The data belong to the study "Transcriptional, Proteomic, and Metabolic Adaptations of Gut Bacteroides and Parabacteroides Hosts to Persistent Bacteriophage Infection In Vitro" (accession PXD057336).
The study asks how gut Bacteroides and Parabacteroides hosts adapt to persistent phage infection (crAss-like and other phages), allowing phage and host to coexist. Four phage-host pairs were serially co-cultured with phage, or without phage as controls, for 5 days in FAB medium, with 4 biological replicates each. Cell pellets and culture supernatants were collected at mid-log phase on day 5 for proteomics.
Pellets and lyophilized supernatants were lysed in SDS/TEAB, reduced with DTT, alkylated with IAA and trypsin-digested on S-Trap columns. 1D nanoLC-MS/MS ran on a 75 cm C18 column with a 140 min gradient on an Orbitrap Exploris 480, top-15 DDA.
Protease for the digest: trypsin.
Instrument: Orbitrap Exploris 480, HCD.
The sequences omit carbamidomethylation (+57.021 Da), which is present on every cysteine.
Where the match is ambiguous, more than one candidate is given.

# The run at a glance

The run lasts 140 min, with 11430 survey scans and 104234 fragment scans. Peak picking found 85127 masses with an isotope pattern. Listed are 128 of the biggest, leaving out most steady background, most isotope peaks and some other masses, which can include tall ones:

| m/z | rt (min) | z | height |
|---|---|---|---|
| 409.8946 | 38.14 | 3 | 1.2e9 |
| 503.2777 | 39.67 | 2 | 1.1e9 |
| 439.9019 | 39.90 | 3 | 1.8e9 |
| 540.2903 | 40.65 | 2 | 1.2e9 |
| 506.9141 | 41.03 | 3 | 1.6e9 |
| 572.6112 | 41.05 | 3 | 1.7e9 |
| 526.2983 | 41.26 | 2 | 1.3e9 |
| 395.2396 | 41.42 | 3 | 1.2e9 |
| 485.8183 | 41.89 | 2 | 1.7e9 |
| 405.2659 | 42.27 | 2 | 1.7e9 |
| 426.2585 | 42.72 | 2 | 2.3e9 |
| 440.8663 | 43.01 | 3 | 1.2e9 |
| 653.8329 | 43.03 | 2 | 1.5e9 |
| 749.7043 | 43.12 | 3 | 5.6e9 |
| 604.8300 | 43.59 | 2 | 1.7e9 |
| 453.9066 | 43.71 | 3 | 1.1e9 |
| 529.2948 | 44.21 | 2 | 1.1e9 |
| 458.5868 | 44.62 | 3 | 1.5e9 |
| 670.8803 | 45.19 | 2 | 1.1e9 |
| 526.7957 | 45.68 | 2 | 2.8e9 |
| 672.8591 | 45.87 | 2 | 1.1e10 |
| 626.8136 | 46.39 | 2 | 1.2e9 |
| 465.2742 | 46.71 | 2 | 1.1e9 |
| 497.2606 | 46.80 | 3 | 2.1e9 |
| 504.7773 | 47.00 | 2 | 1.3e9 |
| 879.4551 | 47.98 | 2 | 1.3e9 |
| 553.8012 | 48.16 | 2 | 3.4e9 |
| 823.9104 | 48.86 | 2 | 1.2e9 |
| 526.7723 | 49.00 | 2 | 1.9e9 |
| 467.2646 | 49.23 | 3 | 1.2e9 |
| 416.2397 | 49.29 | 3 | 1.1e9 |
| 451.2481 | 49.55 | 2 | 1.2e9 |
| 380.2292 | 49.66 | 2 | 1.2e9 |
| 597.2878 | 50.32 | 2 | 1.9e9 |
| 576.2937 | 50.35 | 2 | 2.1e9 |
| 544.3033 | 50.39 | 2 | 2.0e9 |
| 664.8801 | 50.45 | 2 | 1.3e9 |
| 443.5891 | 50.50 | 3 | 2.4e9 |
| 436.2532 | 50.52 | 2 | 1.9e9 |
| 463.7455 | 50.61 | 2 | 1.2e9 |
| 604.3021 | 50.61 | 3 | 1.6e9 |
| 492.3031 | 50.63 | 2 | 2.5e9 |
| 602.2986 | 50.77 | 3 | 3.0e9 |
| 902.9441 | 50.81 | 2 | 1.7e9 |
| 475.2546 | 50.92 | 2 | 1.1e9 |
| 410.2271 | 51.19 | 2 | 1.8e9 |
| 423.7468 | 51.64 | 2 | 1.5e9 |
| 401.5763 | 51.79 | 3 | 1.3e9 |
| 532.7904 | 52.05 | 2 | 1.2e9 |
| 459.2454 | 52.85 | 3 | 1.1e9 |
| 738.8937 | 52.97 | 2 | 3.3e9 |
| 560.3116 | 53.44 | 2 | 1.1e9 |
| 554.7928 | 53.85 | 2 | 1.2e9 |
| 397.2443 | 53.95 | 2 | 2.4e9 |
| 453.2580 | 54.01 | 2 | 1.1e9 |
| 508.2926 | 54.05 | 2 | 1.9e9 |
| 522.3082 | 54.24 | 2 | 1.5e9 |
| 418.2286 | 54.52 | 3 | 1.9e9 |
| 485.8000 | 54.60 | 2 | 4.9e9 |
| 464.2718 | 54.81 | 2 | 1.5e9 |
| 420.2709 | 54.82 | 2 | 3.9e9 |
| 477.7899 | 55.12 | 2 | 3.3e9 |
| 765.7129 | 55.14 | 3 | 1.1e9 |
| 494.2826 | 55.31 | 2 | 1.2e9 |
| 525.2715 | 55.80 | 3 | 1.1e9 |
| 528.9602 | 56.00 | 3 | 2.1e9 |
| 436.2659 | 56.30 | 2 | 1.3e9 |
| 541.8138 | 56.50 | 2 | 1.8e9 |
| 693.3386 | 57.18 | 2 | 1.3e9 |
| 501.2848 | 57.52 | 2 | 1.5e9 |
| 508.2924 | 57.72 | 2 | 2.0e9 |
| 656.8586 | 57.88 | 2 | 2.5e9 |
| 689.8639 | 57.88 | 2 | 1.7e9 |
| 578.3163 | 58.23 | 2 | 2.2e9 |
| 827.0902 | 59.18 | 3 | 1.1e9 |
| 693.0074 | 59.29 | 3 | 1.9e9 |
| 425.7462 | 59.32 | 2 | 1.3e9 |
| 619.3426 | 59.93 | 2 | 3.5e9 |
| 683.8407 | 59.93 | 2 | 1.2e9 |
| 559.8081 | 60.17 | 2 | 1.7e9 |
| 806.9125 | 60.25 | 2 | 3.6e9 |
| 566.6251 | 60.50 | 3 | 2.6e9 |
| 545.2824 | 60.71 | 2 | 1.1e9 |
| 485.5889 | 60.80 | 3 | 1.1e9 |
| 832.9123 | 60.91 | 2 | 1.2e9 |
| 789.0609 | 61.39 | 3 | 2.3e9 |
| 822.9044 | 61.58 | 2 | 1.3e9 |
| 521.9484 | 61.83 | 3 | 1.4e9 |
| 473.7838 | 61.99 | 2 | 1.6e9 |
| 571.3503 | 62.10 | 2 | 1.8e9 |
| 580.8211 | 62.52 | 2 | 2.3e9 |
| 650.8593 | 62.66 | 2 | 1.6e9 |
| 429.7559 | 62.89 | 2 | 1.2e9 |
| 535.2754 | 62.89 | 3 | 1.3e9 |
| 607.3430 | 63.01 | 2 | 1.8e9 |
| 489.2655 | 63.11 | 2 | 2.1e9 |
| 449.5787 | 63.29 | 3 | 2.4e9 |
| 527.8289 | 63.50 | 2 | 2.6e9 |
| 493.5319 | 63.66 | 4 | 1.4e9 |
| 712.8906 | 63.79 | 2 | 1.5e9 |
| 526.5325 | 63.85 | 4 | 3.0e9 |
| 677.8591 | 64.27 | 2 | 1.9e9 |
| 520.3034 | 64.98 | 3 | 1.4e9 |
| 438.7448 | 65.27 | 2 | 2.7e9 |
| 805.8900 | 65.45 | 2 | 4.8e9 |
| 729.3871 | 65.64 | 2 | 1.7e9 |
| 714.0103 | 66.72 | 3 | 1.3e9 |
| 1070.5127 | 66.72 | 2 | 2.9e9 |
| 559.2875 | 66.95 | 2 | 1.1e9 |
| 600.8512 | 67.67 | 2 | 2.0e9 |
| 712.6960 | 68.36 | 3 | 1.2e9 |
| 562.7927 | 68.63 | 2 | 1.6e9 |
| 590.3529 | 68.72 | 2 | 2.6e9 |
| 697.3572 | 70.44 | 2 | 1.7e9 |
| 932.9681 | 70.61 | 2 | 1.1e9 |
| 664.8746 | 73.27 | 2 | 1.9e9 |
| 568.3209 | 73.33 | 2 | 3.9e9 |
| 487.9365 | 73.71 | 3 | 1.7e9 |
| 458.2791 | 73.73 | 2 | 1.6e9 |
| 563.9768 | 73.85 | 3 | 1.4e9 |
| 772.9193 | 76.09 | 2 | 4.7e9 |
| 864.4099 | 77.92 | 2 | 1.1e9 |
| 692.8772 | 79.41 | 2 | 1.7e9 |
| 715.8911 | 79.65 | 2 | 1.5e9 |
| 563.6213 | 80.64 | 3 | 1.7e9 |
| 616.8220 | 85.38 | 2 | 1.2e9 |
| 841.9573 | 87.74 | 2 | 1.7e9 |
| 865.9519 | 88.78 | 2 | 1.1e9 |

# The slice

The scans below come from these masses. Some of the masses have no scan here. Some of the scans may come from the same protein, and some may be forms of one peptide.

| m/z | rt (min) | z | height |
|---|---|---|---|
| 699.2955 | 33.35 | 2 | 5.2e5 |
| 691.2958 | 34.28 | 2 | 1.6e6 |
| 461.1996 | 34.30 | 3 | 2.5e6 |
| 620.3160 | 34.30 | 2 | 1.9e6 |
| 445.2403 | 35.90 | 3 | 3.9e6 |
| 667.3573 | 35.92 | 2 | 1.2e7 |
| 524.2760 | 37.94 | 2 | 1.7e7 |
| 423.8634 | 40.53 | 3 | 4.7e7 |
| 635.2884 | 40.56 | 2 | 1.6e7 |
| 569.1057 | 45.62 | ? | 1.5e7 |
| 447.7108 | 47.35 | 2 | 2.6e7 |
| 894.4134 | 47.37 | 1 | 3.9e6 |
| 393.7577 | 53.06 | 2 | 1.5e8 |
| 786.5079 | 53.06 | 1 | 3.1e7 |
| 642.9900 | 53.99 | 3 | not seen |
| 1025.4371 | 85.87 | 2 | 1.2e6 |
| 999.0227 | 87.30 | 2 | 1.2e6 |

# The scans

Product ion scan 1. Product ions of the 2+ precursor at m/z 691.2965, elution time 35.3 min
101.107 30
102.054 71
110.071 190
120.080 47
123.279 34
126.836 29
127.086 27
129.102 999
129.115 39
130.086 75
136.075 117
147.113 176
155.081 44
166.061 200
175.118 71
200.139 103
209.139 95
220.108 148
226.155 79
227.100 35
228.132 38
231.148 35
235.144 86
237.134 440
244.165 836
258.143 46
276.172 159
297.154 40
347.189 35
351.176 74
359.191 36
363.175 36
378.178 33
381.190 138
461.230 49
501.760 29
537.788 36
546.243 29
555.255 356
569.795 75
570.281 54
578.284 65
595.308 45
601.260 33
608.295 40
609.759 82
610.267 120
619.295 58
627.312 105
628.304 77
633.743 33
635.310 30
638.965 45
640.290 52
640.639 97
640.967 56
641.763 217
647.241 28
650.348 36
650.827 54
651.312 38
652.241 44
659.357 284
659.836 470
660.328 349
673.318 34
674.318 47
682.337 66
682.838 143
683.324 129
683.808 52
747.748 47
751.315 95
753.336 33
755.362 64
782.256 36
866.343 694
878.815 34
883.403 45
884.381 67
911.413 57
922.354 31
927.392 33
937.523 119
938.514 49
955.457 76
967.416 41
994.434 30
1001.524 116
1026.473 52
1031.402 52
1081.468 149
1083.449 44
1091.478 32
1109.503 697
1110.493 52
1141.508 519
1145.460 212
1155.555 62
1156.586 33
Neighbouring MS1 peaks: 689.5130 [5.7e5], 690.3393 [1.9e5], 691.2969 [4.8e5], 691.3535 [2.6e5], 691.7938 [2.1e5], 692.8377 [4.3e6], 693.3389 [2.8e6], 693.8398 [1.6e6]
Best candidate: VHNM[Oxidation]MYENAEK (high, 95%); or VHNMM[Oxidation]YENAEK (very low, 5%)
From: TonB-dependent receptor (DWZ95_21080, A0A415MXN0, Bacteroides intestinalis)
Assigned peaks under the best match:
- y1-H2O, 129.102
- b2, 237.134
- y10++, 641.763
- y9, 1145.460
- Imm-H, 110.071
- y1, 147.113
- Imm-Y, 136.075
- a2, 209.139
- y10-CH4SO++, 609.759
- y1-NH3, 130.086
- b3, 351.176
- Imm-E, 102.054
- y7, 884.381
- y8, 1031.402
- y4, 461.230
- y2-H2O, 258.143
- y8-CH4SO, 967.416
- y3, 347.189
- y6, 753.336
- Imm-K, 101.107

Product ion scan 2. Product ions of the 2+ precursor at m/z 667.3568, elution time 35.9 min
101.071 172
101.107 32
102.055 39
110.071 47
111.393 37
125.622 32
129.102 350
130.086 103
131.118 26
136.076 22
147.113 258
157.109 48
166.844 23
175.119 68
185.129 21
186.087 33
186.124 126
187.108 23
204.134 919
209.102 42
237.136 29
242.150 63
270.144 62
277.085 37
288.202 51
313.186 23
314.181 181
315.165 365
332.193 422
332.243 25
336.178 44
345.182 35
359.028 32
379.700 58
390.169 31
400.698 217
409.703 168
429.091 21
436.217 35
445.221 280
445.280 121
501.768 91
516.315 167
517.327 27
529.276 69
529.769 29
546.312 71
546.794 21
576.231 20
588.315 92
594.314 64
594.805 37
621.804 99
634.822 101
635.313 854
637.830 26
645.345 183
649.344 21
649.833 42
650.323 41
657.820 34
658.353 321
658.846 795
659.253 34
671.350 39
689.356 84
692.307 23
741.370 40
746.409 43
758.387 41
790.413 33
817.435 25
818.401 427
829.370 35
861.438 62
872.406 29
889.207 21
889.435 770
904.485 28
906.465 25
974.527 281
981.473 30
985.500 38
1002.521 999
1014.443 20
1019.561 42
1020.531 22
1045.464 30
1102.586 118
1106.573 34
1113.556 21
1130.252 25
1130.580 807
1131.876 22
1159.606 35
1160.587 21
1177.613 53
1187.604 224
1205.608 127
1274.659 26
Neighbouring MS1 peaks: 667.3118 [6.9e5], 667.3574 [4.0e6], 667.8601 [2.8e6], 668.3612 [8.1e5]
Best candidate: RATTSATEALQGK (very high, 99%)
From: TonB-dependent receptor (DWZ95_21080, A0A415MXN0, Bacteroides intestinalis)
Assigned peaks:
- b10, 1002.521
- y2, 204.134
- b11, 1130.580
- parent-NH3++, 658.846
- b9, 889.435
- b8, 818.401
- y3, 332.193
- y3-NH3, 315.165
- y1-H2O, 129.102
- parent-H2O++, 658.353
- a10, 974.527
- b9++, 445.221
- y1, 147.113
- b12, 1187.604
- b8-H2O++, 400.698
- y6-H2O++, 314.181
- Imm-Q, 101.071
- b8++, 409.703
- y5, 516.315
- y2-H2O, 186.124
- y4, 445.280
- a11, 1102.586
- y1-NH3, 130.086
- b6, 588.315
- b10++, 501.768
- b7, 689.356
- b12++, 594.314
- int. LQ, 242.150
- a9, 861.438
- y12, 1177.613
- b7-H2O++, 336.178
- y7, 746.409
- Imm-E, 102.055
- b7-H2O, 671.350
- b10-NH3, 985.500
- y12-H2O, 1159.606
- b9-H2O++, 436.217
- b7++, 345.182
- y11, 1106.573
- int. QG, 186.087
- Imm-K, 101.107
- b9-NH3, 872.406
- y9, 904.485
- y8, 817.435
- y2-NH3, 187.108
- int. ALQ, 313.186
- int. AL, 185.129
- b11-NH3, 1113.556
- y12-NH3, 1160.587
Probable second peptide in the scan: M[Oxidation]ELGEPDASGRR, 2+, precursor 667.31. Ions: y1 175.119, b2 277.085, b3 390.169, y5 546.312, b5 576.231, y7 758.387

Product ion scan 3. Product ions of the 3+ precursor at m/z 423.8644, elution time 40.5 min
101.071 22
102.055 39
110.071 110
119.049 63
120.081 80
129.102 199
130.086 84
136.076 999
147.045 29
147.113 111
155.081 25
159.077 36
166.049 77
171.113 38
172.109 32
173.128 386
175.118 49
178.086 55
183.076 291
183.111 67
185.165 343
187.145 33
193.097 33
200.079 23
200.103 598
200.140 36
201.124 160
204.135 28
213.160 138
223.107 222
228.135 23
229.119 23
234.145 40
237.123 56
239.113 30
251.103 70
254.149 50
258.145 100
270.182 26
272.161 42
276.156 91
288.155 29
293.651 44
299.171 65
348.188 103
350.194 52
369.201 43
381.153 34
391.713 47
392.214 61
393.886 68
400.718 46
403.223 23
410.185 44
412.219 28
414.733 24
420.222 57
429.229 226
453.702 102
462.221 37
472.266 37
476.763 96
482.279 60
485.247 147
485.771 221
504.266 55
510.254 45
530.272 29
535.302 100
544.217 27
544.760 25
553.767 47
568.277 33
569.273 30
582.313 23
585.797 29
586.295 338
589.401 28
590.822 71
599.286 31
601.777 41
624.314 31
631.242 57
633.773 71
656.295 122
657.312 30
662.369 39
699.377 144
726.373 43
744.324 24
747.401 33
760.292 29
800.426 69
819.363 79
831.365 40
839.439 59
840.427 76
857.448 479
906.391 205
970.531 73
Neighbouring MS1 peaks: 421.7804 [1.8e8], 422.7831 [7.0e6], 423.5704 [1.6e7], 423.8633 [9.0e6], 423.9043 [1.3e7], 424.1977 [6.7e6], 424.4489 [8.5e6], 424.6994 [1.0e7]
Best candidate: YSLSYGHADEK (moderate, 75%); or YSISYGHADEK (very low, 25%)
From: TonB-dependent receptor (DWZ95_21080, A0A415MXN0, Bacteroides intestinalis)
Assigned peaks under the best match:
- Imm-Y, 136.076
- a2, 223.107
- y8, 906.391
- y1-H2O, 129.102
- y6, 656.295
- y1, 147.113
- Imm-H, 110.071
- y8++, 453.702
- y2-H2O, 258.145
- y2, 276.156
- y1-NH3, 130.086
- y7, 819.363
- b2, 251.103
- y10++, 553.767
- y7++, 410.185
- Imm-E, 102.055
- y4, 462.221
- int. GHAD, 381.153
- y5, 599.286
- int. SLS, 288.155
- y10-H2O++, 544.760
Probable second peptide in the scan: AQVLGTITHNSK, 3+, precursor 423.57. Ions: b2 200.103, y2 234.145, b3 299.171, y3 348.188, y4 485.247, y5 586.295, y6 699.377, y7 800.426, y8 857.448, y9 970.531

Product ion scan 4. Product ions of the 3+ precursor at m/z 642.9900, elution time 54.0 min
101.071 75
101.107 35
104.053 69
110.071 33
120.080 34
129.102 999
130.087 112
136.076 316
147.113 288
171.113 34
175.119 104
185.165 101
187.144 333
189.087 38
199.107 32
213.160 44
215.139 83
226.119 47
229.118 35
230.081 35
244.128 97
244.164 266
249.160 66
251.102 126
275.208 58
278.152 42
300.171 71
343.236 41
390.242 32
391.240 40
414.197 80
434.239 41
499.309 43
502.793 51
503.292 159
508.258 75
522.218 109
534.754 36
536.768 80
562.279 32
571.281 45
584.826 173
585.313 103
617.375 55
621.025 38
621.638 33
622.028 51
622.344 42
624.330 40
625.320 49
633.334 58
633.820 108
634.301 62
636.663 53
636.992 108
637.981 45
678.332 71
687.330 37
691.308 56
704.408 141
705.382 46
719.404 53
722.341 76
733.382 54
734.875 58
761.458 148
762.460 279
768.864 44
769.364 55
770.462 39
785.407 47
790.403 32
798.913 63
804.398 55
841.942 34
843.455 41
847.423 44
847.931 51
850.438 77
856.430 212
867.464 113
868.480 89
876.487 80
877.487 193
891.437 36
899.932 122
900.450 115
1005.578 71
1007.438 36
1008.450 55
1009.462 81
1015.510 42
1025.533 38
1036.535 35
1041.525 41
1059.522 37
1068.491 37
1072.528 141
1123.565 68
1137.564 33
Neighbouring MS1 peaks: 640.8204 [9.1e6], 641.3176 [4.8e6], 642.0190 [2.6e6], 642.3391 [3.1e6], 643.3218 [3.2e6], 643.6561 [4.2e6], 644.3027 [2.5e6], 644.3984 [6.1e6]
Best candidate: KSDMTGAISSVKSEDLMK (very high, 99%)
From: TonB-dependent receptor (DWZ95_21080, A0A415MXN0, Bacteroides intestinalis)
Assigned peaks:
- y1-H2O, 129.102
- y1, 147.113
- y16++, 856.430
- y17++, 899.932
- y1-NH3, 130.087
- parent-H2O+++, 636.992
- y7, 850.438
- y6, 722.341
- Imm-M, 104.053
- y10, 1123.565
- y15++, 798.913
- b7, 691.308
- b8, 804.398
- b15++ isotope, 769.364
- y14++, 733.382
- y16-H2O++ isotope, 847.931
- y16+++, 571.281
- b15++, 768.864
- y16-H2O++, 847.423
- y2, 278.152
- y3, 391.240
- b11-H2O, 1059.522
- b9, 891.437
- y9, 1036.535
- a1, 101.107
- b2-NH3, 199.107
- y15-NH3++, 790.403
- y10++, 562.279

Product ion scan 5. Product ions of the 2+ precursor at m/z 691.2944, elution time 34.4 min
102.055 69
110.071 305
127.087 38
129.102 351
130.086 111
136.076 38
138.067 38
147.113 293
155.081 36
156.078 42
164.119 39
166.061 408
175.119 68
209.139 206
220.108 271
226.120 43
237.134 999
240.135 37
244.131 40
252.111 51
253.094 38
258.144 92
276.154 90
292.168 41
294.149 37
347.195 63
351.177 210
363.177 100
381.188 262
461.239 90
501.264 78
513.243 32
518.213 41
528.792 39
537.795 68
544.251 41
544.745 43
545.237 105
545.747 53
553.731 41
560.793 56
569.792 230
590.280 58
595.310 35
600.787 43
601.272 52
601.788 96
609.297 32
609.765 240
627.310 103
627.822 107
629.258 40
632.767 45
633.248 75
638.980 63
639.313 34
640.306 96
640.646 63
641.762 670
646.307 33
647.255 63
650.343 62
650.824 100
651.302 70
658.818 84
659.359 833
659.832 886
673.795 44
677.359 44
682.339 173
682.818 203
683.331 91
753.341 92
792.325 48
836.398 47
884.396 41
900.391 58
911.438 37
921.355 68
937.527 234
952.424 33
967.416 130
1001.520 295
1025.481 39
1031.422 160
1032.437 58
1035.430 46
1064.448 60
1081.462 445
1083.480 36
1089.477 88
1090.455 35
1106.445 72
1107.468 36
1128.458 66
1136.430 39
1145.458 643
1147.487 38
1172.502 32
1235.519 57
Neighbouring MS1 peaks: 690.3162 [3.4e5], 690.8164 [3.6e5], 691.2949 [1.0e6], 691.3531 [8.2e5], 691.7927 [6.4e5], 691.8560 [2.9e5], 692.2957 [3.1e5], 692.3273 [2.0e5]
The same precursor as scan 1. A modification may sit on another residue here, which would move the fragments between the two sites. Recurring here: scan 1's b3, y1, y3, y4, y6, y8, y9 and y10++.
Best candidate: VHNMM[Oxidation]YENAEK (low, 55%); or VHNM[Oxidation]MYENAEK (low, 45%)
From: TonB-dependent receptor (DWZ95_21080, A0A415MXN0, Bacteroides intestinalis)
Assigned peaks under the best match:
- b2, 237.134
- y10++, 641.762
- y9, 1145.458
- y9-CH4SO, 1081.462
- y1-H2O, 129.102
- Imm-H, 110.071
- y1, 147.113
- y10-CH4SO++, 609.765
- b3, 351.177
- a2, 209.139
- y8, 1031.422
- y1-NH3, 130.086
- y2-H2O, 258.144
- y6, 753.341
- y2, 276.154
- y4, 461.239
- y10-NH3++, 633.248
- b9, 1106.445
- Imm-E, 102.055
- b7, 921.355
- y3, 347.195
- y5, 590.280
- y7, 900.391
- b6, 792.325
- y10-H2O++, 632.767
- b9++, 553.731
- b8++, 518.213
- b5, 629.258
- Imm-Y, 136.076

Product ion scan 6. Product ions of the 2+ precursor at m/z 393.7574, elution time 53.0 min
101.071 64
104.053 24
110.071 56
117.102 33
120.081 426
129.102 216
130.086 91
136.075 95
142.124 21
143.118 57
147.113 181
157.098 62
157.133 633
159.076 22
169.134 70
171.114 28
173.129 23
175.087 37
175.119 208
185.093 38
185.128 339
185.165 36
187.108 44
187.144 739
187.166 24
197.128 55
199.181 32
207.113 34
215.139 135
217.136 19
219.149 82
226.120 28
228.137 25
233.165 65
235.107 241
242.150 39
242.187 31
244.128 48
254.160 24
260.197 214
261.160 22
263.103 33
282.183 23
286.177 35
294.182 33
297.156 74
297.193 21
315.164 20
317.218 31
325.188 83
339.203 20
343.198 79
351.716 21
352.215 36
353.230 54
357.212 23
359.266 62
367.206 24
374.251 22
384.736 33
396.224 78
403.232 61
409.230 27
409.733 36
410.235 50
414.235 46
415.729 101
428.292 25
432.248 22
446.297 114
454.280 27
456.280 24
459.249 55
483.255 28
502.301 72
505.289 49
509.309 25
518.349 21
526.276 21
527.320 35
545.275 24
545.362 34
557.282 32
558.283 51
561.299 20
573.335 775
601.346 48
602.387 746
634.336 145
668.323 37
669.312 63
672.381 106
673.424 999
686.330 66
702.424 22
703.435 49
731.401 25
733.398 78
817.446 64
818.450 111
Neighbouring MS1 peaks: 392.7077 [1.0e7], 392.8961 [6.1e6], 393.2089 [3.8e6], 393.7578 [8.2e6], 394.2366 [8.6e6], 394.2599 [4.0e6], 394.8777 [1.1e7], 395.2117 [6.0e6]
Best candidate: IAGVSVLK (very high, 99%)
From: TonB-dependent receptor (DWZ95_21080, A0A415MXN0, Bacteroides intestinalis)
Assigned peaks:
- y7, 673.424
- y6, 602.387
- a2, 157.133
- b2, 185.128
- y1-H2O, 129.102
- y2, 260.197
- y1, 147.113
- y4-NH3++, 215.139
- y4, 446.297
- y1-NH3, 130.086
- int. GVSV, 343.198
- y3, 359.266
- b5-H2O, 410.235
- int. GVS, 244.128
- b3, 242.150
- b6, 527.320
- int. VSV, 286.177
- y5, 545.362
- y2-H2O, 242.187
- int. GVS-H2O, 226.120
- b6-H2O, 509.309
- int. AGV, 228.137
- int. AGVS, 315.164
Probable second peptide in the scan: DFSPVEMAKR, 3+, precursor 393.87. Ions: y1 175.119, b2 263.103, y3 374.251, y4 505.289, y5 634.336, y6 733.398

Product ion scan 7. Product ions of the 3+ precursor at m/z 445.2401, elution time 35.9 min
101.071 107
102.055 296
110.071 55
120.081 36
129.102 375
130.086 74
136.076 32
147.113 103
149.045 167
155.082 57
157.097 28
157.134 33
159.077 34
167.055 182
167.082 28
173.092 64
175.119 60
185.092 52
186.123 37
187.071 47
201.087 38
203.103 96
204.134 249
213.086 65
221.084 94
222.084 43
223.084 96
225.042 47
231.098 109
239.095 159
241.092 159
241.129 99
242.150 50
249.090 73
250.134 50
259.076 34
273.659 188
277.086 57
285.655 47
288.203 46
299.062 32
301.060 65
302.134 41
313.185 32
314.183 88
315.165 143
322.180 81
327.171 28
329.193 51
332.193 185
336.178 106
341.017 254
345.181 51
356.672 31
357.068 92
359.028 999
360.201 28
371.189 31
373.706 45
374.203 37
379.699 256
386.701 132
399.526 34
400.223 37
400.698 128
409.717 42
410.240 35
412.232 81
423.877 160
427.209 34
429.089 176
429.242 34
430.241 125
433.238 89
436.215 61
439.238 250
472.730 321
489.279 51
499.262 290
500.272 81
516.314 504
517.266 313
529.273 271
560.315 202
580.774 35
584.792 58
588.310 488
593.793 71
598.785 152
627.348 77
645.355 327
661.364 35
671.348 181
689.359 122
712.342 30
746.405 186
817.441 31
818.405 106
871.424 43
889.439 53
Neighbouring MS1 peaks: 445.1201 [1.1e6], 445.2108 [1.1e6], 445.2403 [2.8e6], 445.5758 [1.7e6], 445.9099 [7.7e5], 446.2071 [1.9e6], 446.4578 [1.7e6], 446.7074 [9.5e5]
Same neutral mass as scan 2, at another charge and at about the same time. Recurring here: scan 2's b8, b9, y1, y2, y3, y5, y7 and y8.
Best candidate: RATTSATEALQGK (very high, 99%)
From: TonB-dependent receptor (DWZ95_21080, A0A415MXN0, Bacteroides intestinalis)
Assigned peaks:
- y5, 516.314
- b6, 588.310
- y1-H2O, 129.102
- y6, 645.355
- Imm-E, 102.055
- b5-H2O, 499.262
- parent-H2O+++, 439.238
- y2, 204.134
- a6, 560.315
- y7, 746.405
- y3, 332.193
- b7-H2O, 671.348
- y3-NH3, 315.165
- b8-H2O++, 400.698
- b4, 430.241
- b7, 689.359
- Imm-Q, 101.071
- b7-H2O++, 336.178
- b8, 818.405
- y1, 147.113
- y3-H2O, 314.183
- b4-H2O, 412.232
- y6-H2O, 627.348
- y1-NH3, 130.086
- b9-H2O++, 436.215
- b9, 889.439
- b3, 329.193
- b7++, 345.181
- b5-H2O++, 250.134
- b6-H2O++, 285.655
- y7++, 373.706
- b9-H2O, 871.424
- int. ATE, 302.134
- y2-H2O, 186.123
- y8-H2O++, 400.223
- a7, 661.364
- int. ALQ, 313.185
- y8, 817.441

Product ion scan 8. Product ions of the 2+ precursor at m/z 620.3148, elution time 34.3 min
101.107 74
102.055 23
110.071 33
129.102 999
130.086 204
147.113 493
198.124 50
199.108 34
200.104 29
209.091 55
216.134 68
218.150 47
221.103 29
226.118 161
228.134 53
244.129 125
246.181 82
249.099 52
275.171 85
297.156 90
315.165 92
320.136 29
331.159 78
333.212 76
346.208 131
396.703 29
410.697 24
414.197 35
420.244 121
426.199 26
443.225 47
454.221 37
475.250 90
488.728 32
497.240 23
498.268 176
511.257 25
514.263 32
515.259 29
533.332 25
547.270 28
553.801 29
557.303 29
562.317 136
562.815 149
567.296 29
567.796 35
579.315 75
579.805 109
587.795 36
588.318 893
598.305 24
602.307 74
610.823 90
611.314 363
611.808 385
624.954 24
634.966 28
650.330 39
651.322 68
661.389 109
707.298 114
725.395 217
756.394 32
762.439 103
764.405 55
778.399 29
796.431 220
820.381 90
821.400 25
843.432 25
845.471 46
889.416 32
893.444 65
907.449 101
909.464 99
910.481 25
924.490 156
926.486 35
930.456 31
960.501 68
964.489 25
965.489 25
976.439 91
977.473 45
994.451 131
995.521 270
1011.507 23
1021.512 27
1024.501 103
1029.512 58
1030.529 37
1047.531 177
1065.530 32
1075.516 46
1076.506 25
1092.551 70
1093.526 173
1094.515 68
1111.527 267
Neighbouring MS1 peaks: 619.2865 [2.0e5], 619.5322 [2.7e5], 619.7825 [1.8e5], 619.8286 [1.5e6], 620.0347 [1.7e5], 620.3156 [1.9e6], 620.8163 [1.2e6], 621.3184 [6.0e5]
Best candidate: KSDM[Oxidation]TGAISSVK (very high, 99%)
From: TonB-dependent receptor (DWZ95_21080, A0A415MXN0, Bacteroides intestinalis)
Assigned peaks:
- y1-H2O, 129.102
- parent-CH4SO++, 588.318
- y1, 147.113
- parent-NH3++, 611.808
- parent-H2O++, 611.314
- y11, 1111.527
- y1-NH3, 130.086
- y11-CH4SO, 1047.531
- b11, 1093.526
- b10, 994.451
- y4, 420.244
- b7, 707.298
- y7, 661.389
- y10, 1024.501
- y8, 762.439
- y9, 909.464
- b10-H2O, 976.439
- b8, 820.381
- y2, 246.181
- b3, 331.159
- y3, 333.212
- a1, 101.107
- y10-CH4SO, 960.501
- b2, 216.134
- y11-NH3, 1094.515
- b2-H2O, 198.124
- y9-CH4SO, 845.471
- b11-H2O, 1075.516
- b9++, 454.221
- b4-CH4SO, 414.197
- b2-NH3, 199.108
- b9-H2O, 889.416
- a11, 1065.530
- b10-H2O++, 488.728
- b10-CH4SO, 930.456
- b11++, 547.270
- b11-NH3, 1076.506
- y5, 533.332
- b8++, 410.697
Probable second peptide in the scan: DKAQAHIEAGAK, 2+, precursor 619.83. Ions: y2 218.150, b2 244.129, y3 275.171, b3 315.165, y4 346.208, b4 443.225, y5 475.250, b5 514.263, b6 651.322, y7 725.395, b7 764.405, y8 796.431, b8 893.444, y9 924.490, b9 964.489, y10 995.521, b10 1021.512

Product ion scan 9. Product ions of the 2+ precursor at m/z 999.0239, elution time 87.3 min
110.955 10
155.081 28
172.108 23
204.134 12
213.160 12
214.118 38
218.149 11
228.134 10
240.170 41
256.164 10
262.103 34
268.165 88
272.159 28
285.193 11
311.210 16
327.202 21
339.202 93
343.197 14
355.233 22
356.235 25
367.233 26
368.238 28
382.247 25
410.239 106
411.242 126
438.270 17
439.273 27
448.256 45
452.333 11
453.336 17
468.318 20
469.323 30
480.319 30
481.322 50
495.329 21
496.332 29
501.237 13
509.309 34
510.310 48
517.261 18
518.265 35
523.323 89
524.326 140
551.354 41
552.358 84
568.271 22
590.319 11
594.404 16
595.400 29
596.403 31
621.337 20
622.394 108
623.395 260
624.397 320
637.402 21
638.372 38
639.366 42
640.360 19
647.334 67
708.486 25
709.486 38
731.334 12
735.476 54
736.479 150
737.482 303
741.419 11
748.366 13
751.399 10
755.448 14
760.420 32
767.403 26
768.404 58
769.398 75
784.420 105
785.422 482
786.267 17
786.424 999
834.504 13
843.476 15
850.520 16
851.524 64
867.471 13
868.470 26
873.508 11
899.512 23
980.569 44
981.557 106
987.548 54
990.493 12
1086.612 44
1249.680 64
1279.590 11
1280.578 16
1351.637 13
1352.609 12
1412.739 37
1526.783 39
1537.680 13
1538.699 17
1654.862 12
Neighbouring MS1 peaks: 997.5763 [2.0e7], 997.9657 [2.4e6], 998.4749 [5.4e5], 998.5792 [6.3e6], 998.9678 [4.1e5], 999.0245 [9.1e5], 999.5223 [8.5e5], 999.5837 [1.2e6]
Best candidate: TGIAQNYYVNIIGGSEVAK (low, 45%); or TGIAQNYYVNLIGGSEVAK (low, 45%)
From: TonB-dependent receptor (DWZ95_21080, A0A415MXN0, Bacteroides intestinalis)
Assigned peaks under the best match:
- y7, 647.334
- y12, 1249.680
- y10, 987.548
- y11, 1086.612
- y14, 1526.783
- y13, 1412.739
- y8, 760.420
- b3, 272.159
- b6-NH3, 568.271
- b4, 343.197
- b7, 748.366
- b7-NH3, 731.334
- y15, 1654.862
- parent-NH3++, 990.493
- y9, 873.508
- y6, 590.319
- y2, 218.149

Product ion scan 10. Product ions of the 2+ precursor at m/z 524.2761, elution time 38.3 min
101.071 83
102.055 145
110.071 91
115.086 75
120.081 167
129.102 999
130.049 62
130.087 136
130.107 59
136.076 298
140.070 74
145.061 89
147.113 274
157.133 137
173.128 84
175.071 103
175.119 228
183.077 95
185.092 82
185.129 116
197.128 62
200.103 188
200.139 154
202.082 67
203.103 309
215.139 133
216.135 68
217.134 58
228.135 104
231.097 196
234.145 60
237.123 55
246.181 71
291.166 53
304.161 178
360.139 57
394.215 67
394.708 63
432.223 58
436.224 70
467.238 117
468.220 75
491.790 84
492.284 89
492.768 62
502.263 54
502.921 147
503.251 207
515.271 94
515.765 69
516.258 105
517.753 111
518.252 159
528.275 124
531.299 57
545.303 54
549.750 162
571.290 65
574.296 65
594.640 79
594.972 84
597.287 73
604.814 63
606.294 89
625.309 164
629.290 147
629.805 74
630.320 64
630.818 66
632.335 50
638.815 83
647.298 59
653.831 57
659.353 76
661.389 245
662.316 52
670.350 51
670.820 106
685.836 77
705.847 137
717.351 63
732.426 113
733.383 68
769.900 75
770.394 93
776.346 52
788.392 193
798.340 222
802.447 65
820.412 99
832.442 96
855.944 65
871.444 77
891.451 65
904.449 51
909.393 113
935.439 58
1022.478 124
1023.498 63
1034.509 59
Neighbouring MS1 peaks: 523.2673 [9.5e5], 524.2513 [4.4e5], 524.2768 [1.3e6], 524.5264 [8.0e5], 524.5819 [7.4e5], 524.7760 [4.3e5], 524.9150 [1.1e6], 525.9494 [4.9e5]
Best candidate: SGGNAGASISVK (high, 90%)
From: TonB-dependent receptor (DWZ95_21080, A0A415MXN0, Bacteroides intestinalis)
Assigned peaks:
- y1-H2O, 129.102
- y1, 147.113
- y7, 661.389
- y1-NH3, 130.087
- y8, 732.426
- parent-H2O++, 515.271
- b2, 145.061
- y2, 246.181
- parent-NH3++, 515.765
- b3, 202.082
- y1-H2O isotope, 130.107

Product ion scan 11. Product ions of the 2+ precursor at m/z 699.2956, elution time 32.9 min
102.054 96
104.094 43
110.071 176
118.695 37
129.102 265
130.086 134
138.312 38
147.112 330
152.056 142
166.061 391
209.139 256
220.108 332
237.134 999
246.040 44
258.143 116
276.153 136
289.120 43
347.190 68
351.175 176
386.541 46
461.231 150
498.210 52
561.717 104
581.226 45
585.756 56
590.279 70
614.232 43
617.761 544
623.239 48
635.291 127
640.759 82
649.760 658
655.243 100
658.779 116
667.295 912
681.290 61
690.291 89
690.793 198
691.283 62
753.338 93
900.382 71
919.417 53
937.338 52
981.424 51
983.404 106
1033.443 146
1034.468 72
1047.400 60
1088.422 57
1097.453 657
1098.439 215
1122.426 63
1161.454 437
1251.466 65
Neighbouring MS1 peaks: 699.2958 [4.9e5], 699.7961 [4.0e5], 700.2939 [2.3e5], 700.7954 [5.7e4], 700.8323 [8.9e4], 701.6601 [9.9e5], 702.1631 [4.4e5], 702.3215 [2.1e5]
Relative to scan 1, this peptide measures about 16.00 Da heavier. The peaks in common include that scan's b2, b3, y1, y3, y4 and y6. Moved by the same mass, divided by the ion's charge: that scan's y7 to 900.382, y8 to 1047.400, y9 to 1161.454, y10++ to 649.760.
Best candidate: VHNM[Oxidation]M[Oxidation]YENAEK (very high, 99%)
From: TonB-dependent receptor (DWZ95_21080, A0A415MXN0, Bacteroides intestinalis)
Assigned peaks:
- b2, 237.134
- parent-CH4SO++, 667.295
- y10++, 649.760
- y9-CH4SO, 1097.453
- y10-CH4SO++, 617.761
- y9, 1161.454
- y1, 147.112
- y1-H2O, 129.102
- a2, 209.139
- Imm-H, 110.071
- b3, 351.175
- y4, 461.231
- y2, 276.153
- y1-NH3, 130.086
- y2-H2O, 258.143
- y8-CH4SO, 983.404
- b9++, 561.717
- Imm-E, 102.054
- y6, 753.338
- parent-H2O++, 690.291
- y10-H2O++, 640.759
- y7, 900.382
- y5, 590.279
- y3, 347.190
- b10, 1251.466
- b9, 1122.426
- y8, 1047.400
- b7, 937.338
- b4, 498.210
- y9++, 581.226

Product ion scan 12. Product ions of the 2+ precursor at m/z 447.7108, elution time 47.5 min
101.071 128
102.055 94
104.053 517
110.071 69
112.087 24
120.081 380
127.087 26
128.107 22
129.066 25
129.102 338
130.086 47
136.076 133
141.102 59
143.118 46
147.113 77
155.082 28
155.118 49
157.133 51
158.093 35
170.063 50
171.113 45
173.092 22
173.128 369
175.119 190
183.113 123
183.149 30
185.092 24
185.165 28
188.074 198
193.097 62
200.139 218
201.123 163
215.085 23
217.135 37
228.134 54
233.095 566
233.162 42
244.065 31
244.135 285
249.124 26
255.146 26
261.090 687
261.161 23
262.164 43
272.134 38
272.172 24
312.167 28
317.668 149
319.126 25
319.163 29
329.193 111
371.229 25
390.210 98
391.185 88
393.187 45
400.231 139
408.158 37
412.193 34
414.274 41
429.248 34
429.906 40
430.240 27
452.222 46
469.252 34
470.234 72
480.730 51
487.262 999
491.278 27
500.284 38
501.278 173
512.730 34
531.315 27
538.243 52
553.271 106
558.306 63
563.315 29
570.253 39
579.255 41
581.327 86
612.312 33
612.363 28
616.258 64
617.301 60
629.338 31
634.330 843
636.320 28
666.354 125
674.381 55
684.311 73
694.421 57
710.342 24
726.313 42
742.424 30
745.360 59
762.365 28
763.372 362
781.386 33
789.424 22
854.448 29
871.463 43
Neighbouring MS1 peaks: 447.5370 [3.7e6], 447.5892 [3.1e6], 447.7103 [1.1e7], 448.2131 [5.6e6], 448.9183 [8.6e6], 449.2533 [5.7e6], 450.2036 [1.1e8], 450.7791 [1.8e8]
Best candidate: MEFPTNR (very high, 99%)
From: TonB-dependent receptor (DWZ95_21080, A0A415MXN0, Bacteroides intestinalis)
Assigned peaks:
- y4, 487.262
- y5, 634.330
- b2, 261.090
- a2, 233.095
- Imm-M, 104.053
- Imm-F, 120.081
- y6, 763.372
- y4++, 244.135
- y1, 175.119
- y5++, 317.668
- y3, 390.210
- Imm-E, 102.055
- y4-NH3, 470.234
- y5-NH3, 617.301
- y6-H2O, 745.360
- y2-NH3, 272.134
- b3, 408.158
- y1-NH3, 158.093
- y4-H2O, 469.252
- Imm-R-NH3, 112.087
Probable second peptide in the scan: EVIKEIQTAGPR, 3+, precursor 447.59. Ions: y2 272.172, y3 329.193, y4 400.231, y5 501.278, y6 629.338, y7 742.424, y8 871.463

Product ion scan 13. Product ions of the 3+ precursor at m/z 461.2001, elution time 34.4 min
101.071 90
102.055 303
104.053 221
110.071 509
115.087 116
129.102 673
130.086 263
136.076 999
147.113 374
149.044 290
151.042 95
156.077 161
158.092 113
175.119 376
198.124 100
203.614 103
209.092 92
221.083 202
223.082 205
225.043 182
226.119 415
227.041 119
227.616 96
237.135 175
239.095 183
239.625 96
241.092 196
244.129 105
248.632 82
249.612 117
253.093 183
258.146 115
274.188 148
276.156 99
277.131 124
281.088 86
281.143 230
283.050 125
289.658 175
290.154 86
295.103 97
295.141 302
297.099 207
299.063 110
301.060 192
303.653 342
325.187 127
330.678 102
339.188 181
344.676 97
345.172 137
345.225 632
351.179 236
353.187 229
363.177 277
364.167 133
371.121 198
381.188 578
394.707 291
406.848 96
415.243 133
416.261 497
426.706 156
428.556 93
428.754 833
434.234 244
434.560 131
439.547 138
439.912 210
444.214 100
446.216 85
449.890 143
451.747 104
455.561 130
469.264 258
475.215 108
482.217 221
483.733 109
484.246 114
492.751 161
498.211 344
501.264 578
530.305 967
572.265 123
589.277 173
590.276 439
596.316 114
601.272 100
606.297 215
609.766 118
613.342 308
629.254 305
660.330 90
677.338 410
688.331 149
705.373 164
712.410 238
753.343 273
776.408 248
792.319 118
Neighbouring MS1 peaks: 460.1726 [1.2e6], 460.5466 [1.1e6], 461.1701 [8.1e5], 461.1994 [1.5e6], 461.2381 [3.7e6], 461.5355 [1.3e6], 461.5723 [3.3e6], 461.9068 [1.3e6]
The same neutral mass as scan 1, at another charge. The peaks in common include scan 1's b2, b3, y1 and y6.
Best candidate: VHNM[Oxidation]MYENAEK (moderate, 80%); or VHNMM[Oxidation]YENAEK (very low, 15%)
From: TonB-dependent receptor (DWZ95_21080, A0A415MXN0, Bacteroides intestinalis)
Assigned peaks under the best match:
- Imm-Y, 136.076
- y1-H2O, 129.102
- Imm-H, 110.071
- y5, 590.276
- y1, 147.113
- b4, 498.211
- b5, 629.254
- Imm-E, 102.055
- y6, 753.343
- y1-NH3, 130.086
- b3, 351.179
- Imm-M, 104.053
- b2, 237.135
- y5-H2O, 572.265
- b6, 792.319
- b4++, 249.612
- y2-H2O, 258.146
- y4-NH3, 444.214
- y2, 276.156
Probable second peptide in the scan: KDHPQVM[Oxidation]NAAVR, 3+, precursor 461.24. Ions: y1 175.119, b2 244.129, y2 274.188, y3 345.225, b3 381.188, y4 416.261, y5 530.305, b5 606.297, y6 677.338, b6 705.373, y7 776.408

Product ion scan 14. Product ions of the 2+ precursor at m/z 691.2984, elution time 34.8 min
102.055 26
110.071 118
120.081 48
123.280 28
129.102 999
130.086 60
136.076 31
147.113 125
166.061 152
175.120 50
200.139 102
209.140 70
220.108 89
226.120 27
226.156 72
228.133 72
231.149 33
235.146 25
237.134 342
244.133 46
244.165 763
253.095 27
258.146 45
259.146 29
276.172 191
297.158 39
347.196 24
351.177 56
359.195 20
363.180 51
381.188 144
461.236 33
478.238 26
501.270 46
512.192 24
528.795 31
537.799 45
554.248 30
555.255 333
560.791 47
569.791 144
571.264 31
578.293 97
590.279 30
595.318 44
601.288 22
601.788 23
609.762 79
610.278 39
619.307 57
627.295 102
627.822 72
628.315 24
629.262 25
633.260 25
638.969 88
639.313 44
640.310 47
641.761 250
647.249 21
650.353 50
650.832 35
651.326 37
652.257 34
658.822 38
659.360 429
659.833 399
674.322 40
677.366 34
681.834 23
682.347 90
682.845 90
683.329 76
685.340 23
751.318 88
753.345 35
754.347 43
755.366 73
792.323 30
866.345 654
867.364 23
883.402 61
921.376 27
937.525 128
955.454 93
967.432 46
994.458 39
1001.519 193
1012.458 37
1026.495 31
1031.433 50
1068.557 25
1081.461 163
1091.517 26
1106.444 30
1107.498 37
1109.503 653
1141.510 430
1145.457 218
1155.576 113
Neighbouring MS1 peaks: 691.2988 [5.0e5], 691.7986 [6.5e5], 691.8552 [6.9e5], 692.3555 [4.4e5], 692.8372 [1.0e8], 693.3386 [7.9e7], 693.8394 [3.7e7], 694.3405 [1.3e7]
Same precursor as scan 1 and at about the same time. Recurring here: scan 1's b2, b3, y1, y3, y4, y6, y9 and y10++.
Best candidate: VHNM[Oxidation]MYENAEK (moderate, 70%); or VHNMM[Oxidation]YENAEK (very low, 30%)
From: TonB-dependent receptor (DWZ95_21080, A0A415MXN0, Bacteroides intestinalis)
Assigned peaks under the best match:
- y1-H2O, 129.102
- b2, 237.134
- y10++, 641.761
- y9, 1145.457
- y9-CH4SO, 1081.461
- y1, 147.113
- Imm-H, 110.071
- y10-CH4SO++, 609.762
- a2, 209.140
- y1-NH3, 130.086
- b3, 351.177
- y8, 1031.433
- y2-H2O, 258.146
- y6, 753.345
- y4, 461.236
- Imm-Y, 136.076
- b9, 1106.444
- y5, 590.279
- b6, 792.323
- b7, 921.376
- Imm-E, 102.055
- y10-NH3++, 633.260
- b5, 629.262
- y3, 347.196
- y7-NH3, 867.364

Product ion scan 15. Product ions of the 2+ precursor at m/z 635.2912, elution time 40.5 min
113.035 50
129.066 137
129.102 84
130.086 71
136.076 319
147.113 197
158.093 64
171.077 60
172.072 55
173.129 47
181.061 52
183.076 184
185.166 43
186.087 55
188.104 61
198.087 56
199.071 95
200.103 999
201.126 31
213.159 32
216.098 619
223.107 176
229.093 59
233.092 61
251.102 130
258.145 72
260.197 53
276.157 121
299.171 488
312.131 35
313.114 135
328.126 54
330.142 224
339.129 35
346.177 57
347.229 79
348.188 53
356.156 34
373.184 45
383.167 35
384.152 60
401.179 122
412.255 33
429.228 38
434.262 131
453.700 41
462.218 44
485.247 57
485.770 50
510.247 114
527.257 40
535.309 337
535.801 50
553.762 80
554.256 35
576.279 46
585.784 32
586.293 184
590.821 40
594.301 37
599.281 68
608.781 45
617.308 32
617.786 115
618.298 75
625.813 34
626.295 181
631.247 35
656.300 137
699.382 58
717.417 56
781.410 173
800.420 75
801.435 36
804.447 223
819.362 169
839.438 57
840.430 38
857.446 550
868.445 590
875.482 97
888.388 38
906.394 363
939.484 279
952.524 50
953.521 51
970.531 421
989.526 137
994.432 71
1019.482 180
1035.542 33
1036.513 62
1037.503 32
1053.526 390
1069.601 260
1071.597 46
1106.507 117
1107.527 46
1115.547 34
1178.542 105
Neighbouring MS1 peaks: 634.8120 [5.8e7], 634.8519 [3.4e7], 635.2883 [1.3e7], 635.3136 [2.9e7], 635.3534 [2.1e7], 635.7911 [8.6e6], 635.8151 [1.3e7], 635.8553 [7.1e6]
Best candidate: YSLSYGHADEK (moderate, 75%); or YSISYGHADEK (very low, 25%)
From: TonB-dependent receptor (DWZ95_21080, A0A415MXN0, Bacteroides intestinalis)
Assigned peaks under the best match:
- y8, 906.394
- Imm-Y, 136.076
- y1, 147.113
- parent-H2O++, 626.295
- y9, 1019.482
- a2, 223.107
- y7, 819.362
- y6, 656.300
- b2, 251.102
- y7-H2O++, 401.179
- y2, 276.157
- y10, 1106.507
- y9++, 510.247
- y1-H2O, 129.102
- y10++, 553.762
- y2-H2O, 258.145
- b9, 994.432
- y1-NH3, 130.086
- y5, 599.281
- b2-H2O, 233.092
- b3-H2O, 346.177
- y4, 462.218
- y8++, 453.700
- y8-H2O, 888.388
Probable second peptide in the scan: TNNASM[Oxidation]VTSSLK, 2+, precursor 634.81. Ions: b2 216.098, y2 260.197, b3 330.142, y3 347.229, y4 434.262, y5 535.309, y7 781.410, y8 868.445, y9 939.484, y10 1053.526

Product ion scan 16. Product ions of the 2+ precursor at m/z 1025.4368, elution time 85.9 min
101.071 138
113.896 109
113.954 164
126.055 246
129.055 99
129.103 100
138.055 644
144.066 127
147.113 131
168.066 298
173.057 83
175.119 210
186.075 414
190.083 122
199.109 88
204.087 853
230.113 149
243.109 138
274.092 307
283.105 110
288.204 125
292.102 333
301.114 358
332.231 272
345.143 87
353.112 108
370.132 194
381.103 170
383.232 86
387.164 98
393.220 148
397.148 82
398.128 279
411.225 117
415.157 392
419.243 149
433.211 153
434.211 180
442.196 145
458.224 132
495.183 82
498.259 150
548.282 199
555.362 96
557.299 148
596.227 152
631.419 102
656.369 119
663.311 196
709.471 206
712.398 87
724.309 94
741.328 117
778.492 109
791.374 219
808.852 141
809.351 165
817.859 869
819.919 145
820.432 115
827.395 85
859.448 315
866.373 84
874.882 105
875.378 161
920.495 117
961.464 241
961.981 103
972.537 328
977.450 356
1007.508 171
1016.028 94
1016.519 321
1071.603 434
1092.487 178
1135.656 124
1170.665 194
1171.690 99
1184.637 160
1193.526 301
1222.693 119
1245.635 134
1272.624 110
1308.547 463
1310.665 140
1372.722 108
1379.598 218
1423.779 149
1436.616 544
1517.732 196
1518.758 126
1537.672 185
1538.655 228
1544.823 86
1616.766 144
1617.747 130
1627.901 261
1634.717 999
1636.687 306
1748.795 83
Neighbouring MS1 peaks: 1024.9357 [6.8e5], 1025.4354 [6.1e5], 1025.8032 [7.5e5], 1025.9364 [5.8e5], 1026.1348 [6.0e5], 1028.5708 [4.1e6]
Best candidate: N[Deamidated]GQNPTGADTDWQDEMLR isolated at M+1 (high, 90%)
From: TonB-dependent receptor (DWZ95_21080, A0A415MXN0, Bacteroides intestinalis)
Assigned peaks:
- y14, 1634.717
- y14++, 817.859
- y12, 1436.616
- y10, 1308.547
- b4, 415.157
- b3, 301.114
- y7, 977.450
- y9, 1193.526
- b4-NH3, 398.128
- y6, 791.374
- y11, 1379.598
- y1, 175.119
- y4, 548.282
- y5, 663.311
- y13, 1537.672
- y8, 1092.487
- y14-NH3++, 809.351
- y15++ isotope, 875.378
- b6-NH3, 596.227
- y3, 419.243
- int. TGA, 230.113
- int. PTGAD, 442.196
- y14-H2O++, 808.852
- Imm-Q, 101.071
- y2, 288.204
- b8, 741.328
- b3-H2O, 283.105
- y15++, 874.882
- a4, 387.164
- int. TGAD, 345.143
- y15-NH3++, 866.373
- b2, 173.057
- b4-H2O, 397.148
- b5-NH3, 495.183

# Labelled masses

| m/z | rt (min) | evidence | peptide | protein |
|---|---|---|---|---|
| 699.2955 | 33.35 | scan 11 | VHNM[Oxidation]M[Oxidation]YENAEK | TonB-dependent receptor (A0A415MXN0) |
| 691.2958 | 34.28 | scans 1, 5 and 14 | VHNM[Oxidation]MYENAEK (site uncertain) | TonB-dependent receptor (A0A415MXN0) |
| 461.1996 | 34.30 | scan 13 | VHNM[Oxidation]MYENAEK (site uncertain) | TonB-dependent receptor (A0A415MXN0) |
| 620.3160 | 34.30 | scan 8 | KSDM[Oxidation]TGAISSVK | TonB-dependent receptor (A0A415MXN0) |
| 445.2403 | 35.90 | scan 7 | RATTSATEALQGK | TonB-dependent receptor (A0A415MXN0) |
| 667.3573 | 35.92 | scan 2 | RATTSATEALQGK | TonB-dependent receptor (A0A415MXN0) |
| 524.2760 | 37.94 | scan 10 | SGGNAGASISVK | TonB-dependent receptor (A0A415MXN0) |
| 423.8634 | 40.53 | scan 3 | YSLSYGHADEK (I or L uncertain) | TonB-dependent receptor (A0A415MXN0) |
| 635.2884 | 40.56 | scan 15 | YSLSYGHADEK (I or L uncertain) | TonB-dependent receptor (A0A415MXN0) |
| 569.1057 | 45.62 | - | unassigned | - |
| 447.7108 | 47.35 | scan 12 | MEFPTNR | TonB-dependent receptor (A0A415MXN0) |
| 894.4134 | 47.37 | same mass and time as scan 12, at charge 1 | MEFPTNR | TonB-dependent receptor (A0A415MXN0) |
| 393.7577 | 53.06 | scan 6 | IAGVSVLK | TonB-dependent receptor (A0A415MXN0) |
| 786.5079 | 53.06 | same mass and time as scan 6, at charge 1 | IAGVSVLK | TonB-dependent receptor (A0A415MXN0) |
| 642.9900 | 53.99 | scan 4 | KSDMTGAISSVKSEDLMK | TonB-dependent receptor (A0A415MXN0) |
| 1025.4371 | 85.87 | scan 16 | N[Deamidated]GQNPTGADTDWQDEMLR isolated at M+1 | TonB-dependent receptor (A0A415MXN0) |
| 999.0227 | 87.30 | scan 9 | TGIAQNYYVNIIGGSEVAK (I or L uncertain) | TonB-dependent receptor (A0A415MXN0) |

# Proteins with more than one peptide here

- Scans 1, 2, 3, 4, 5, 6, 7, 8, 9, 10, 11, 12, 13, 14, 15 and 16: 10 peptides of TonB-dependent receptor (DWZ95_21080, A0A415MXN0, Bacteroides intestinalis). These scans cover residues 123-173, 268-278, 288-335 and 412-418 of its 1041 residues.